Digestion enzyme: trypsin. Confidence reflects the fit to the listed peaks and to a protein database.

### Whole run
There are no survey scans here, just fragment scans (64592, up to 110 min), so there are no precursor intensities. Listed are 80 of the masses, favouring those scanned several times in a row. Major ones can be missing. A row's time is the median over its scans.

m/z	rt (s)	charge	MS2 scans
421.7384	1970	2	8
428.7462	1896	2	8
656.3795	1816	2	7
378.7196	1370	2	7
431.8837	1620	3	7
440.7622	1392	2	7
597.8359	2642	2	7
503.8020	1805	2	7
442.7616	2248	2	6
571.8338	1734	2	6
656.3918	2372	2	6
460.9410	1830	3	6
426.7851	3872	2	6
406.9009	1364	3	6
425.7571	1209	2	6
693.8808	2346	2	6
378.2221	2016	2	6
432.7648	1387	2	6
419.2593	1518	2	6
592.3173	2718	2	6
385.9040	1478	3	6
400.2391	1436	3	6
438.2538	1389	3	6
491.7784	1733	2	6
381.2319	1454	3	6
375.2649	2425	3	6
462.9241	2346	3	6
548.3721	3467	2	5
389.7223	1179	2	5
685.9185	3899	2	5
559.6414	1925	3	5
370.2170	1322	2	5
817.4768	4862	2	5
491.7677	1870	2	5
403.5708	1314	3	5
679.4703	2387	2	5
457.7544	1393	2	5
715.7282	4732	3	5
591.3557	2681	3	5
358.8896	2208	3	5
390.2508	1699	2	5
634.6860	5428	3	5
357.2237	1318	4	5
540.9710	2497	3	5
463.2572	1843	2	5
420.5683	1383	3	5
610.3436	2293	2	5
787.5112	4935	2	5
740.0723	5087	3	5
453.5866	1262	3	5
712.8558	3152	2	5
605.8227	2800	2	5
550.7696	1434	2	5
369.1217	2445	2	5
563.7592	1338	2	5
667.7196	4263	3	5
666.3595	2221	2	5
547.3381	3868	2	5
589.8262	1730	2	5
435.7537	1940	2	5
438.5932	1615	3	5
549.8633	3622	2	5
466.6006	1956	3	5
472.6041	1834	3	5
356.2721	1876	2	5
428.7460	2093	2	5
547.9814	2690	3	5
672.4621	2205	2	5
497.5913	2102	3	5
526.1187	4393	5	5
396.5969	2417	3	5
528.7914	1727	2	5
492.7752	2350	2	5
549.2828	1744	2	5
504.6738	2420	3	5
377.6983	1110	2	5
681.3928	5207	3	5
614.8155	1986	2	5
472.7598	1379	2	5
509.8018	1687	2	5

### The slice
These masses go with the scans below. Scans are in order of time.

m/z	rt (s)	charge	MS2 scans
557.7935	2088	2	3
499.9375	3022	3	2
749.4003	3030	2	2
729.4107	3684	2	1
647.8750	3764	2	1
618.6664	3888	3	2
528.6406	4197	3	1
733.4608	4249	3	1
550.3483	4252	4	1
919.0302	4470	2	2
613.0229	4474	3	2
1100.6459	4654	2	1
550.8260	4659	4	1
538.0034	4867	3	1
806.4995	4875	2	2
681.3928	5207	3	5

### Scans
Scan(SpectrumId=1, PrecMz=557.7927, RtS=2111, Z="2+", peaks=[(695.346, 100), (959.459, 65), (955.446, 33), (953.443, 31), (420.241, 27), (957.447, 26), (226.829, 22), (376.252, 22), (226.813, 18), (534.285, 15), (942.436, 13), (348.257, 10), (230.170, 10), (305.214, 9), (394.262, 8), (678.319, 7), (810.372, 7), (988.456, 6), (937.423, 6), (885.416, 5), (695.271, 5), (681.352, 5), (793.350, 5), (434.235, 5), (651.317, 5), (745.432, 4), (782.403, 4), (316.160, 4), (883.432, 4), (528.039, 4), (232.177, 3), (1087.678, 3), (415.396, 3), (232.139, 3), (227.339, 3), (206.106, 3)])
Assignments: 232.139: y2 +GR | 434.235: y4 +TT | 695.346: y6 +NF | 420.241: b1 +[TMTpro]-N[Deamidated] | 534.285: b2 +N | 681.352: b3 +F | 782.403: b4 +T | 316.160: y3-17 | 678.319: y6-17 | 305.214: cleaved tag
Best hit: [TMTpro]-N[Deamidated]NFTTGR, probability 99%

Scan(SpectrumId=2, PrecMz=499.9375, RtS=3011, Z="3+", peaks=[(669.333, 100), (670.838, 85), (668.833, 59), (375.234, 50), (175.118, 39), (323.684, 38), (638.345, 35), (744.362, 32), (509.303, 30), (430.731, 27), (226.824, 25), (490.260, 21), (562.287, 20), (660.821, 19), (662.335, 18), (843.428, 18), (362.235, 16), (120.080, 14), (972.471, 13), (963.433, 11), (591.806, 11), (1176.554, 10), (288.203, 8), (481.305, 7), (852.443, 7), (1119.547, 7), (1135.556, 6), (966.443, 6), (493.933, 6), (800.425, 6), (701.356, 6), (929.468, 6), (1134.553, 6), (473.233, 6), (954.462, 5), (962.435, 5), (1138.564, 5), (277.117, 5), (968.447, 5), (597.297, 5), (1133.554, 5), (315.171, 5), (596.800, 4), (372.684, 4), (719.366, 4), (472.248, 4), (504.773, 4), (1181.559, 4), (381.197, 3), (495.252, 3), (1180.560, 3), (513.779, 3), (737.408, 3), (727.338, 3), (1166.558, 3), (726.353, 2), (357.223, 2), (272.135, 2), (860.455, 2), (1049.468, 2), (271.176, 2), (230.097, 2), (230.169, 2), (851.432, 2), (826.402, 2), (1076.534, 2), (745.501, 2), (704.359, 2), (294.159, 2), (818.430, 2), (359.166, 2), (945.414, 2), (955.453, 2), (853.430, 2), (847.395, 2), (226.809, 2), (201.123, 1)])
Assignments: 175.118: y1 +R | 288.203: y2 +L | 375.234: y3 +S | 490.260: y4 +D | 323.684: y5^2 +R | 381.197: y6^2 +D | 860.455: y7 +V | 430.731: y7^2 | 495.252: y8^2 +E | 362.235: b1 +[TMTpro]-G | 509.303: b2 +F | 638.345: b3 +E | 737.408: b4 +V | 852.443: b5 +D | 504.773: b6^2 +R | 562.287: b7^2 +D | 271.176: y2-17 | 357.223: y3-18 | 472.248: y4-18 | 473.233: y4-17 | 315.171: y5-17^2 | 744.362: y6-17 | 372.684: y6-17^2 | 843.428: y7-17 | 972.471: y8-17 | 1119.547: y9-17 | 596.800: b8-18^2 | 481.305: a2 | 493.933: precursor-18^3 | 201.123: int. SL | 272.135: int. DR | 277.117: int. FE | 359.166: int. RDS | 120.080: F immonium | 597.297: b8-18^2 M+1
Best hit: [TMTpro]-GFEVDRDSLR, probability 99%

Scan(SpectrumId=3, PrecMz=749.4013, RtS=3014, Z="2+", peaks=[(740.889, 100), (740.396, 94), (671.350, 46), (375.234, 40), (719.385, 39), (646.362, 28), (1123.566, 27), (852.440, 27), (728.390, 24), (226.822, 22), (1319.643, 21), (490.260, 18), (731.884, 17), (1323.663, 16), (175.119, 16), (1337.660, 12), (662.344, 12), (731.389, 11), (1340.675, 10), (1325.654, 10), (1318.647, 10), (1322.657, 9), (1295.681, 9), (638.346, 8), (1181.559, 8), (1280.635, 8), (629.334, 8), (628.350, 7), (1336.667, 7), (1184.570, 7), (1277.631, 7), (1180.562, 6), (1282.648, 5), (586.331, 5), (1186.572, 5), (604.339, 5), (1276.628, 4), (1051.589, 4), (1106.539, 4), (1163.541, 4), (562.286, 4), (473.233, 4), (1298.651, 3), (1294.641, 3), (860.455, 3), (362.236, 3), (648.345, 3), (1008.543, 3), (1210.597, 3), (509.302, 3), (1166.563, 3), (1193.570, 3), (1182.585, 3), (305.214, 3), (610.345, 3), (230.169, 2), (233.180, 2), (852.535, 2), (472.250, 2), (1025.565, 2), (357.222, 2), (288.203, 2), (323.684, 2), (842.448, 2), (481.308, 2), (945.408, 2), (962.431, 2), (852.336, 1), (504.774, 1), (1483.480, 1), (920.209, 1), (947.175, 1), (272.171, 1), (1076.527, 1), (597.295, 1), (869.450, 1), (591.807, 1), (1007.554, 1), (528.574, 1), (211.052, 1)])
The same neutral mass as scan 2, in a different charge state and at about the same time. Recurring here: scan 2's b6^2, b7^2, y1, y2, y3, y4, y5^2 and y7.
Assignments: 175.119: y1 +R | 288.203: y2 +L | 375.234: y3 +S | 490.260: y4 +D | 646.362: y5 +R | 323.684: y5^2 | 860.455: y7 +VD | 362.236: b1 +[TMTpro]-G | 509.302: b2 +F | 638.346: b3 +E | 852.440: b5 +VD | 1008.543: b6 +R | 504.774: b6^2 | 1123.566: b7 +D | 562.286: b7^2 | 1210.597: b8 +S | 662.344: b9^2 +L | 357.222: y3-18 | 472.250: y4-18 | 473.233: y4-17 | 628.350: y5-18 | 629.334: y5-17 | 842.448: y7-18 | 1106.539: b7-17 | 1193.570: b8-17 | 597.295: b8-17^2 | 481.308: a2 | 610.345: a3 | 740.396: precursor-18^2 | 740.889: precursor-17^2 | 305.214: cleaved tag
Best hit: [TMTpro]-GFEVDRDSLR, probability 99%

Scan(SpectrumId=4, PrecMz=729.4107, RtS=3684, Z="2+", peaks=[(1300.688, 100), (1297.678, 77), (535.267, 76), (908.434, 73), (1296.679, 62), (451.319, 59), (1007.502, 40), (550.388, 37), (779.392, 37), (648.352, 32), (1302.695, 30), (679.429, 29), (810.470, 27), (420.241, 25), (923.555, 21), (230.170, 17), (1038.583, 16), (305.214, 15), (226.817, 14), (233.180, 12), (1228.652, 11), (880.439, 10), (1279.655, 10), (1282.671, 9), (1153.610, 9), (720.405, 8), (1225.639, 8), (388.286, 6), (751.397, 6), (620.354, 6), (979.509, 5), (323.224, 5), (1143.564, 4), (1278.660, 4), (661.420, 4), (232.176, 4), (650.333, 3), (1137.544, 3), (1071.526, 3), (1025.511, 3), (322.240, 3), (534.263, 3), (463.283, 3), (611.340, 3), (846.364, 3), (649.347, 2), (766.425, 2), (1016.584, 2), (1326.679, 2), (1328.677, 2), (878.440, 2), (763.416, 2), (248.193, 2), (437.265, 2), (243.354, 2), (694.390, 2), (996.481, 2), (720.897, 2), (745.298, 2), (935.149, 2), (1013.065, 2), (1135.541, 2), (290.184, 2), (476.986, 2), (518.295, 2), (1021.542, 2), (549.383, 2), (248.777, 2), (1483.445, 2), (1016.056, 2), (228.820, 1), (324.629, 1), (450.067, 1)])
Assignments: 451.319: y1 +K[TMTpro] | 550.388: y2 +V | 679.429: y3 +E | 810.470: y4 +M | 923.555: y5 +I | 1038.583: y6 +D | 420.241: b1 +[TMTpro]-D | 535.267: b2 +D | 648.352: b3 +I | 779.392: b4 +M | 908.434: b5 +E | 1007.502: b6 +V | 661.420: y3-18 | 620.354: a3 | 751.397: a4 | 880.439: a5 | 979.509: a6 | 720.405: precursor-18^2 | 720.897: precursor-17^2 | 305.214: cleaved tag
Best hit: [TMTpro]-DDIMEVK[TMTpro], probability 99%

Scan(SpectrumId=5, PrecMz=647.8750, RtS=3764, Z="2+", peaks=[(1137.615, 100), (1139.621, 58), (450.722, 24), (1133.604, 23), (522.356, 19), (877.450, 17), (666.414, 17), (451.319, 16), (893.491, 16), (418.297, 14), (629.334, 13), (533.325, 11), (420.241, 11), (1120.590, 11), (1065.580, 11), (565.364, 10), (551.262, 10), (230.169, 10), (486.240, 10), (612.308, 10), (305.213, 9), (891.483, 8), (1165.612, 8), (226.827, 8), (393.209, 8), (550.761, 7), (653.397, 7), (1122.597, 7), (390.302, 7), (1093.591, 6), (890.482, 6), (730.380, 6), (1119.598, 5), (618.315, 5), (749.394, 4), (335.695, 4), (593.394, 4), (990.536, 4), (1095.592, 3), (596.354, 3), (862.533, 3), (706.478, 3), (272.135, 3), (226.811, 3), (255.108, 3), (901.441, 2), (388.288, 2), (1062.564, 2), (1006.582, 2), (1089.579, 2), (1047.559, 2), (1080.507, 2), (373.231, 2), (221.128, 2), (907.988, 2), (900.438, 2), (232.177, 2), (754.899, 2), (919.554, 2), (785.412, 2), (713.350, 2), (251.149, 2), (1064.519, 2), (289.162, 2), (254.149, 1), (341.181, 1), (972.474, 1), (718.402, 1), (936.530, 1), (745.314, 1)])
Assignments: 289.162: y2 +NR | 629.334: y6 | 730.380: y7 +T | 877.450: y8 +F | 418.297: b1 +[TMTpro]-L | 565.364: b2 +F | 666.414: b3 +T | 862.533: b5 +PV | 919.554: b6 +G | 1006.582: b7 +S | 272.135: y2-17 | 612.308: y6-17 | 713.350: y7-17 | 390.302: a1 | 305.213: cleaved tag
Best hit: [TMTpro]-LFTPVGSNR, probability 99%
Apparently also in the isolation window: [TMTpro]-SLDEVRDDIAAK[TMTpro] [z=3] - 451.319: y1 | 522.356: y2 | 593.394: y3 | 706.478: y4 | 749.394: b4 | 936.530: y6 | 1119.598: b7

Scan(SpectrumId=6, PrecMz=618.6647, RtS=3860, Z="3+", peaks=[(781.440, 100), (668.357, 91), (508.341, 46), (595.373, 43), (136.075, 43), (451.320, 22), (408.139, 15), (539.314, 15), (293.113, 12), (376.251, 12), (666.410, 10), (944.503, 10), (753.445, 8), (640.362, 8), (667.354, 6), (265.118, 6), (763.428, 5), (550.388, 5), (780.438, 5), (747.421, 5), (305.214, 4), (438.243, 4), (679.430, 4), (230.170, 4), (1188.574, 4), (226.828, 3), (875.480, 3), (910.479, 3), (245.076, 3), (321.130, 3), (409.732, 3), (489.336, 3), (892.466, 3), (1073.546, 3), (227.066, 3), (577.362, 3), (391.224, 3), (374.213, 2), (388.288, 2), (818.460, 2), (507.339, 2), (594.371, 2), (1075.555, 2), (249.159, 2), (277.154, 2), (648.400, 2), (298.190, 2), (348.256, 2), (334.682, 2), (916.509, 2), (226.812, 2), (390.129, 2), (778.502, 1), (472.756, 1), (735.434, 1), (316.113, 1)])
Assignments: 451.320: y1 +K[TMTpro] | 508.341: y2 +G | 595.373: y3 +S | 298.190: y3^2 | 666.410: y4 +A | 391.224: y5^2 +D | 910.479: y6 +E | 376.251: b1 +[TMTpro]-A | 539.314: b2 +Y | 668.357: b3 +E | 781.440: b4 +I | 944.503: b5 +Y | 1073.546: b6 +E | 1188.574: b7 +D | 577.362: y3-18 | 648.400: y4-18 | 892.466: y6-18 | 763.428: b4-18 | 348.256: a1 | 640.362: a3 | 753.445: a4 | 916.509: a5 | 227.066: int. ED-18 | 245.076: int. ED | 249.159: int. IY-28 | 265.118: int. YE-28 | 277.154: int. IY | 293.113: int. YE | 316.113: int. EDA | 390.129: int. YED-18 | 408.139: int. YED | 136.075: Y immonium | 305.214: cleaved tag
Best hit: [TMTpro]-AYEIYEDASGK[TMTpro], probability 99%
Apparently also in the isolation window: [TMTpro]-ALEEAGAEVEVK[TMTpro] [z=3] - 489.336: b2 | 550.388: y2 | 679.430: y3 | 747.421: b4 | 778.502: y4 | 818.460: b5 | 875.480: b6 | 1075.555: b8

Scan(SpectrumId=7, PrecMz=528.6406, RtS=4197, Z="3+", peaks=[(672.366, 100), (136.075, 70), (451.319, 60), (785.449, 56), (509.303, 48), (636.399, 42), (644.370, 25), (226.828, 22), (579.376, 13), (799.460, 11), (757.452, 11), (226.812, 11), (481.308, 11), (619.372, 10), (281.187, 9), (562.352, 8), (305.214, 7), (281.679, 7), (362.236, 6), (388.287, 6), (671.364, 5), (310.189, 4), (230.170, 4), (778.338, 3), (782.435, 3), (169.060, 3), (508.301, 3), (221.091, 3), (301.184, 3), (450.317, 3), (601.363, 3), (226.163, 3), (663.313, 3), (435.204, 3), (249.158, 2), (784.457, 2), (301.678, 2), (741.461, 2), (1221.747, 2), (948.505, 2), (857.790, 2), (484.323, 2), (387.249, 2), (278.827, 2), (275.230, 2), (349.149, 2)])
Assignments: 451.319: y1 +K[TMTpro] | 226.163: y1^2 | 579.376: y2 +Q | 636.399: y3 +G | 799.460: y4 +Y | 362.236: b1 +[TMTpro]-G | 509.303: b2 +F | 672.366: b3 +Y | 785.449: b4 +L | 948.505: b5 +Y | 562.352: y2-17 | 281.679: y2-17^2 | 619.372: y3-17 | 310.189: y3-17^2 | 782.435: y4-17 | 481.308: a2 | 644.370: a3 | 757.452: a4 | 221.091: int. YG | 349.149: int. YGQ | 136.075: Y immonium | 305.214: cleaved tag
Best hit: [TMTpro]-GFYLYGQK[TMTpro], probability 99%

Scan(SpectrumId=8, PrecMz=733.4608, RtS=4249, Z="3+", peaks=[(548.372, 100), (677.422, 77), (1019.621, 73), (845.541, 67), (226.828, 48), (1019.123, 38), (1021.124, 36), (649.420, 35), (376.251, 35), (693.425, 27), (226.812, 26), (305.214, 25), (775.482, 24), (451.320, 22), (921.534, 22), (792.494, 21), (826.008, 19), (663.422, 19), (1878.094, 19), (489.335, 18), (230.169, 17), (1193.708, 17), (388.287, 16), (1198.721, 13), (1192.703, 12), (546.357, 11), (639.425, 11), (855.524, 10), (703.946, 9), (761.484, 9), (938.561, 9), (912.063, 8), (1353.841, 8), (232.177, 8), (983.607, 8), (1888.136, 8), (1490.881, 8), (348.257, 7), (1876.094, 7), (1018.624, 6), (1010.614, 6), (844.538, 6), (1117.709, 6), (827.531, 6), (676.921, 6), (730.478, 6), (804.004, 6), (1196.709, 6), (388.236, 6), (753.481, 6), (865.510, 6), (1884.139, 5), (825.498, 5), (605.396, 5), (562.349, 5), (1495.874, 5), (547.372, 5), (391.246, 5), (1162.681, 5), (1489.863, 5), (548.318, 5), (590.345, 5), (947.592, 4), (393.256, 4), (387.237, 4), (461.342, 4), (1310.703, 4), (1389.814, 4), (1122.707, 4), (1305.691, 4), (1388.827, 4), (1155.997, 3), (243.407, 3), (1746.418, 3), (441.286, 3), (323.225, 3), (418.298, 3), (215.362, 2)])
Assignments: 451.320: y1 +K[TMTpro] | 548.372: y2 +P | 649.420: y3 +T | 845.541: y5 +PV | 639.425: y6^2 +K[TMTpro] | 703.946: y7^2 +E | 753.481: y8^2 +V | 855.524: y10^2 +GF | 912.063: y11^2 +L | 376.251: b1 +[TMTpro]-A | 489.335: b2 +L | 546.357: b3 +G | 693.425: b4 +F | 792.494: b5 +V | 921.534: b6 +E | 1353.841: b7 +K[TMTpro] | 677.422: b7^2 | 775.482: b9^2 +PV | 826.008: b10^2 +T | 730.478: y4-18 | 827.531: y5-18 | 348.257: a1 | 461.342: a2 | 562.349: int. EK[TMTpro] | 305.214: cleaved tag
Best hit: [TMTpro]-ALGFVEK[TMTpro]PVTPK[TMTpro], probability 99%

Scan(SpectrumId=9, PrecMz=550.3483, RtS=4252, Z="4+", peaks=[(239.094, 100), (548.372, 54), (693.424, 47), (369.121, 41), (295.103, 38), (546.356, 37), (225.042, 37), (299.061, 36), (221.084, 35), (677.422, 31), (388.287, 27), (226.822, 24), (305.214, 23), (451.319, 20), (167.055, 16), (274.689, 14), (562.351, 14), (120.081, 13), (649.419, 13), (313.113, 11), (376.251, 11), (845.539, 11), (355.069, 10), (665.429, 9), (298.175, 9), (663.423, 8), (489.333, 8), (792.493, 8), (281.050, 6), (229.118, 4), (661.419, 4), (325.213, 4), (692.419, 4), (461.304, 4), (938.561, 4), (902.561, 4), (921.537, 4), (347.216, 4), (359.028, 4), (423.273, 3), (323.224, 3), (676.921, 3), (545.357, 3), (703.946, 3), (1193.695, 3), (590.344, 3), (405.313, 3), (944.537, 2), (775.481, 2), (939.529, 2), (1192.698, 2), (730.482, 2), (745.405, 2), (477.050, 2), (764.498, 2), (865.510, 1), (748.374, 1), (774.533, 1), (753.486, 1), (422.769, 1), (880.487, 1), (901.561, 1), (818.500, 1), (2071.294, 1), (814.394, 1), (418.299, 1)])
The same neutral mass as scan 8, at another charge and at about the same time. Shared peaks include that scan's b7^2, b9^2, y1, y2, y3, y5, y7^2 and y8^2.
Assignments: 451.319: y1 +K[TMTpro] | 548.372: y2 +P | 274.689: y2^2 | 649.419: y3 +T | 325.213: y3^2 | 845.539: y5 +PV | 423.273: y5^2 | 703.946: y7^2 +EK[TMTpro] | 753.486: y8^2 +V | 376.251: b1 +[TMTpro]-A | 489.333: b2 +L | 546.356: b3 +G | 693.424: b4 +F | 792.493: b5 +V | 921.537: b6 +E | 677.422: b7^2 +K[TMTpro] | 775.481: b9^2 +PV | 730.482: y4-18 | 818.500: y9-17^2 | 665.429: a4 | 764.498: a5 | 298.175: int. PVT | 661.419: int. VEK[TMTpro] | 120.081: F immonium | 305.214: cleaved tag
Best hit: [TMTpro]-ALGFVEK[TMTpro]PVTPK[TMTpro], probability 99%

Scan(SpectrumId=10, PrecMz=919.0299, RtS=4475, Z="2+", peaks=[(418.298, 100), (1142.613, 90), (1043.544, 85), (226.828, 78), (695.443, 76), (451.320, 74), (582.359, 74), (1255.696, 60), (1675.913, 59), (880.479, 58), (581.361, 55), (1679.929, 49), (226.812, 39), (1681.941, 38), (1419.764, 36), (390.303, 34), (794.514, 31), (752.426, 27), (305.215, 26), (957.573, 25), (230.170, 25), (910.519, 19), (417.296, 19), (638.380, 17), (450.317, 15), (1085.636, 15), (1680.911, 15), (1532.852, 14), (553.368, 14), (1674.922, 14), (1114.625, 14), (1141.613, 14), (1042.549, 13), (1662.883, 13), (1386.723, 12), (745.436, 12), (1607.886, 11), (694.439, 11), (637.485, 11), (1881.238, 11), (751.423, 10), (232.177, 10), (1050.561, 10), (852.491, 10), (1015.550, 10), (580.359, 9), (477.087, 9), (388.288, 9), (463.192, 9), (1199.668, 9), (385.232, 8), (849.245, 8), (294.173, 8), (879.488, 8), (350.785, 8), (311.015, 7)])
Assignments: 451.320: y1 +K[TMTpro] | 582.359: y2 +M | 695.443: y3 +I | 794.514: y4 +V | 957.573: y5 +Y | 1085.636: y6 +Q | 1199.668: y7 +N | 1419.764: y9 +YG | 418.298: b1 +[TMTpro]-L | 581.361: b2 +Y | 638.380: b3 +G | 752.426: b4 +N | 880.479: b5 +Q | 1043.544: b6 +Y | 1142.613: b7 +V | 1255.696: b8 +I | 1386.723: b9 +M | 390.303: a1 | 553.368: a2 | 852.491: a5 | 1015.550: a6 | 1114.625: a7 | 910.519: precursor-17^2 | 463.192: int. YGNQ | 305.215: cleaved tag
Best hit: [TMTpro]-LYGNQYVIMK[TMTpro], probability 99%

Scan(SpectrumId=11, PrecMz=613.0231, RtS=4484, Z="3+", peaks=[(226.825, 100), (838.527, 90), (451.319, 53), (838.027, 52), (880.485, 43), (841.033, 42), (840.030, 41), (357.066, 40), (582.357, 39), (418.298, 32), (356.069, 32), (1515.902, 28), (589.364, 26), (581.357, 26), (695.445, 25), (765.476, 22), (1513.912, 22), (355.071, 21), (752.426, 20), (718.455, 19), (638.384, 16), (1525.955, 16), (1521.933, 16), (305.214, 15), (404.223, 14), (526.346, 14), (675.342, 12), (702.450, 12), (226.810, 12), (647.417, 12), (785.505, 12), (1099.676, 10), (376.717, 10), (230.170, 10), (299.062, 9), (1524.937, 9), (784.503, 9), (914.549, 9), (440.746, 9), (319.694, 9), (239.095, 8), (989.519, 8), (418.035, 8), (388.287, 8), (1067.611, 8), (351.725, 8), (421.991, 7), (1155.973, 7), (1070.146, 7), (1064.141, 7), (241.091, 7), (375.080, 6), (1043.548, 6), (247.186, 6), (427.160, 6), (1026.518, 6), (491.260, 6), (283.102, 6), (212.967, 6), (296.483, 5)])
The same neutral mass as scan 10, at another charge and at about the same time. The peaks in common include that scan's b2, b3, b4, b5, b6, y1, y2 and y3.
Assignments: 451.319: y1 +K[TMTpro] | 582.357: y2 +M | 695.445: y3 +I | 418.298: b1 +[TMTpro]-L | 581.357: b2 +Y | 638.384: b3 +G | 752.426: b4 +N | 880.485: b5 +Q | 1043.548: b6 +Y | 1026.518: b6-17 | 305.214: cleaved tag
Best hit: [TMTpro]-LYGNQYVIMK[TMTpro], probability 99%

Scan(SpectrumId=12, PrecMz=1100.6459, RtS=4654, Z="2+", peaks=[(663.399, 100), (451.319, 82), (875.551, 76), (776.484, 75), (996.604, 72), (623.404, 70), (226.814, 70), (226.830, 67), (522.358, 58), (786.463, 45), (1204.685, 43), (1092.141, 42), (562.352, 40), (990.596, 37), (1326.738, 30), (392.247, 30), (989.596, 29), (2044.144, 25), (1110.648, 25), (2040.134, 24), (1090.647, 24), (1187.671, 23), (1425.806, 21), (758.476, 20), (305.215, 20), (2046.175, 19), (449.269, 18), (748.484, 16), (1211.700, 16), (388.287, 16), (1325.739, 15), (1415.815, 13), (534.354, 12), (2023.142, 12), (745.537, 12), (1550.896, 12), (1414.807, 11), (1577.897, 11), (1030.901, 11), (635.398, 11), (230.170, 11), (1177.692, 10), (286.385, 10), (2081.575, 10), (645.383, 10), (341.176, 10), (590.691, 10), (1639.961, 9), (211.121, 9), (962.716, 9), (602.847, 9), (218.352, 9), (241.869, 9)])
Assignments: 451.319: y1 +K[TMTpro] | 522.358: y2 +A | 623.404: y3 +T | 786.463: y4 +Y | 996.604: y6 +PL | 1110.648: y7 +N | 1211.700: y8 +T | 1325.739: y9 +N | 392.247: b1 +[TMTpro]-S | 449.269: b2 +G | 562.352: b3 +L | 663.399: b4 +T | 776.484: b5 +I | 875.551: b6 +V | 989.596: b7 +N | 1090.647: b8 +T | 1204.685: b9 +N | 1577.897: b12 +PLY | 645.383: b4-18 | 758.476: b5-18 | 1187.671: b9-17 | 534.354: a3 | 748.484: a5 | 1092.141: precursor-17^2 | 305.215: cleaved tag
Best hit: [TMTpro]-SGLTIVNTNPLYTAK[TMTpro], probability 99%

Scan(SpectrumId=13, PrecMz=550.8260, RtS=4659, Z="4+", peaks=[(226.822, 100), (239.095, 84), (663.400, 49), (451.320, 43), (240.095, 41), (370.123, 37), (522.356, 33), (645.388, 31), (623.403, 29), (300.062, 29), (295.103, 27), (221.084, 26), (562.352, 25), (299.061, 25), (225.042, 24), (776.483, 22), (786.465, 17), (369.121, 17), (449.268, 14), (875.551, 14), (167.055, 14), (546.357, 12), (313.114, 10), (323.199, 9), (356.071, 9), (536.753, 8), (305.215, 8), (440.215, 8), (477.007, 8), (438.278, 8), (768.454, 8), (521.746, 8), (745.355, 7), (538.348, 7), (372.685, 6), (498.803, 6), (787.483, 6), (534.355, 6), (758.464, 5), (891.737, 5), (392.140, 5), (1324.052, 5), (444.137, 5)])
Same neutral mass as scan 12, in a different charge state and at about the same time. Shared peaks include that scan's b3, b4, b5, b6, y1, y2, y3 and y4.
Assignments: 451.320: y1 +K[TMTpro] | 522.356: y2 +A | 623.403: y3 +T | 786.465: y4 +Y | 498.803: y6^2 +PL | 449.268: b2 +[TMTpro]-SG | 562.352: b3 +L | 663.400: b4 +T | 776.483: b5 +I | 875.551: b6 +V | 768.454: y4-18 | 645.388: b4-18 | 534.355: a3 | 305.215: cleaved tag
Best hit: [TMTpro]-SGLTIVNTNPLYTAK[TMTpro], probability 99%

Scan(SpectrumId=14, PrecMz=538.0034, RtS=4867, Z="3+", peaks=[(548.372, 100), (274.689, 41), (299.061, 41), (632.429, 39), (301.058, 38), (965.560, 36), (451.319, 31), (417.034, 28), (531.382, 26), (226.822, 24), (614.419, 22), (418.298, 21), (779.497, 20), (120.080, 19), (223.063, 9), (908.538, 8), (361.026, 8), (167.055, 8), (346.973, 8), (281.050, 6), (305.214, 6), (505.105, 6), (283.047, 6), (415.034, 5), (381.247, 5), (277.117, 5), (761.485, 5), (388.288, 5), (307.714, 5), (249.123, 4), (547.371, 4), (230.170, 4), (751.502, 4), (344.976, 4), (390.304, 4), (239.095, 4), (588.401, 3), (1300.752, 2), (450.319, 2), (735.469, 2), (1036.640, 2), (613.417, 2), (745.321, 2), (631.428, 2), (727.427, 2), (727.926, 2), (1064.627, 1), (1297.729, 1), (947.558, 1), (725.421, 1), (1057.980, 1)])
Assignments: 451.319: y1 +K[TMTpro] | 548.372: y2 +P | 274.689: y2^2 | 418.298: b1 +[TMTpro]-L | 531.382: b2 +I | 632.429: b3 +T | 779.497: b4 +F | 908.538: b5 +E | 965.560: b6 +G | 1064.627: b7 +V | 614.419: b3-18 | 761.485: b4-18 | 947.558: b6-18 | 390.304: a1 | 751.502: a4 | 1036.640: a7 | 249.123: int. TF | 277.117: int. FE | 120.080: F immonium | 305.214: cleaved tag
Best hit: [TMTpro]-LITFEGVPK[TMTpro], probability 99%

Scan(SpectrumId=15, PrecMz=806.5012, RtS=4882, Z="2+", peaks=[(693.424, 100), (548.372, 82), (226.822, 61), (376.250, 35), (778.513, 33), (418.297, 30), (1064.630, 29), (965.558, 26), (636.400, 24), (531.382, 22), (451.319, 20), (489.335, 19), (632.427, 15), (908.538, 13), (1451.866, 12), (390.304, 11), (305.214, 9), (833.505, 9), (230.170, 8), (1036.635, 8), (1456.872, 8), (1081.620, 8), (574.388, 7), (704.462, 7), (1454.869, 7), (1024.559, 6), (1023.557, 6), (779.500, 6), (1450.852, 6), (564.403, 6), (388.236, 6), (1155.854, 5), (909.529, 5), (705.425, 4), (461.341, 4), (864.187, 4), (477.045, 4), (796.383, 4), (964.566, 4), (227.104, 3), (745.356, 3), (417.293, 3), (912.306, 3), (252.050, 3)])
The same neutral mass as scan 14, at another charge and at about the same time. Recurring here: that scan's b2, b3, b4, b5, b6, b7, y1 and y2.
Assignments: 451.319: y1 +K[TMTpro] | 548.372: y2 +P | 704.462: y4 +GV | 833.505: y5 +E | 1081.620: y7 +TF | 418.297: b1 +[TMTpro]-L | 531.382: b2 +I | 632.427: b3 +T | 779.500: b4 +F | 908.538: b5 +E | 965.558: b6 +G | 1064.630: b7 +V | 390.304: a1 | 1036.635: a7 | 305.214: cleaved tag
Best hit: [TMTpro]-LITFEGVPK[TMTpro], probability 99%

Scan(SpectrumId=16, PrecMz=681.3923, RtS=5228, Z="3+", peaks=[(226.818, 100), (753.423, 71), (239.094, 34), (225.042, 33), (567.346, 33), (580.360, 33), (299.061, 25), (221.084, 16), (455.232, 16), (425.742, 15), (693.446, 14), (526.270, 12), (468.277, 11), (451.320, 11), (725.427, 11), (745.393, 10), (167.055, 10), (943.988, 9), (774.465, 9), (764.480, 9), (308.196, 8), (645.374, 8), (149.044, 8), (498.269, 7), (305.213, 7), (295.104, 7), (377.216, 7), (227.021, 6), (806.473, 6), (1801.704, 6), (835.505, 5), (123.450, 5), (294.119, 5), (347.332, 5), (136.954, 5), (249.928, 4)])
Assignments: 451.320: y1 +K[TMTpro] | 580.360: y2 +E | 693.446: y3 +I | 764.480: y4 +A | 645.374: y9^2 | 468.277: b1 +[TMTpro]-Y | 567.346: b2 +V | 753.423: b3 +W | 725.427: a3 | 308.196: int. PPL | 455.232: int. PPLM[Oxidation] | 526.270: int. PPLM[Oxidation]A | 305.213: cleaved tag
Best hit: [TMTpro]-YVWPPLM[Oxidation]AAIEK[TMTpro], probability 99%

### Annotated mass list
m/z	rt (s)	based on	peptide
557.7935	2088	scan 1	[TMTpro]-N[Deamidated]NFTTGR
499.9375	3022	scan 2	[TMTpro]-GFEVDRDSLR
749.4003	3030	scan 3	[TMTpro]-GFEVDRDSLR
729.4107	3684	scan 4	[TMTpro]-DDIMEVK[TMTpro]
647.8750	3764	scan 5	[TMTpro]-LFTPVGSNR
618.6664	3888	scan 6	[TMTpro]-AYEIYEDASGK[TMTpro]
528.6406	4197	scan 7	[TMTpro]-GFYLYGQK[TMTpro]
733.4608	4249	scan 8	[TMTpro]-ALGFVEK[TMTpro]PVTPK[TMTpro]
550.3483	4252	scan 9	[TMTpro]-ALGFVEK[TMTpro]PVTPK[TMTpro]
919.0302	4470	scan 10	[TMTpro]-LYGNQYVIMK[TMTpro]
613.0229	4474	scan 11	[TMTpro]-LYGNQYVIMK[TMTpro]
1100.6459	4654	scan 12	[TMTpro]-SGLTIVNTNPLYTAK[TMTpro]
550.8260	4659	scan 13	[TMTpro]-SGLTIVNTNPLYTAK[TMTpro]
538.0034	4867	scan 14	[TMTpro]-LITFEGVPK[TMTpro]
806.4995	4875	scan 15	[TMTpro]-LITFEGVPK[TMTpro]
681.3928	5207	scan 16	[TMTpro]-YVWPPLM[Oxidation]AAIEK[TMTpro]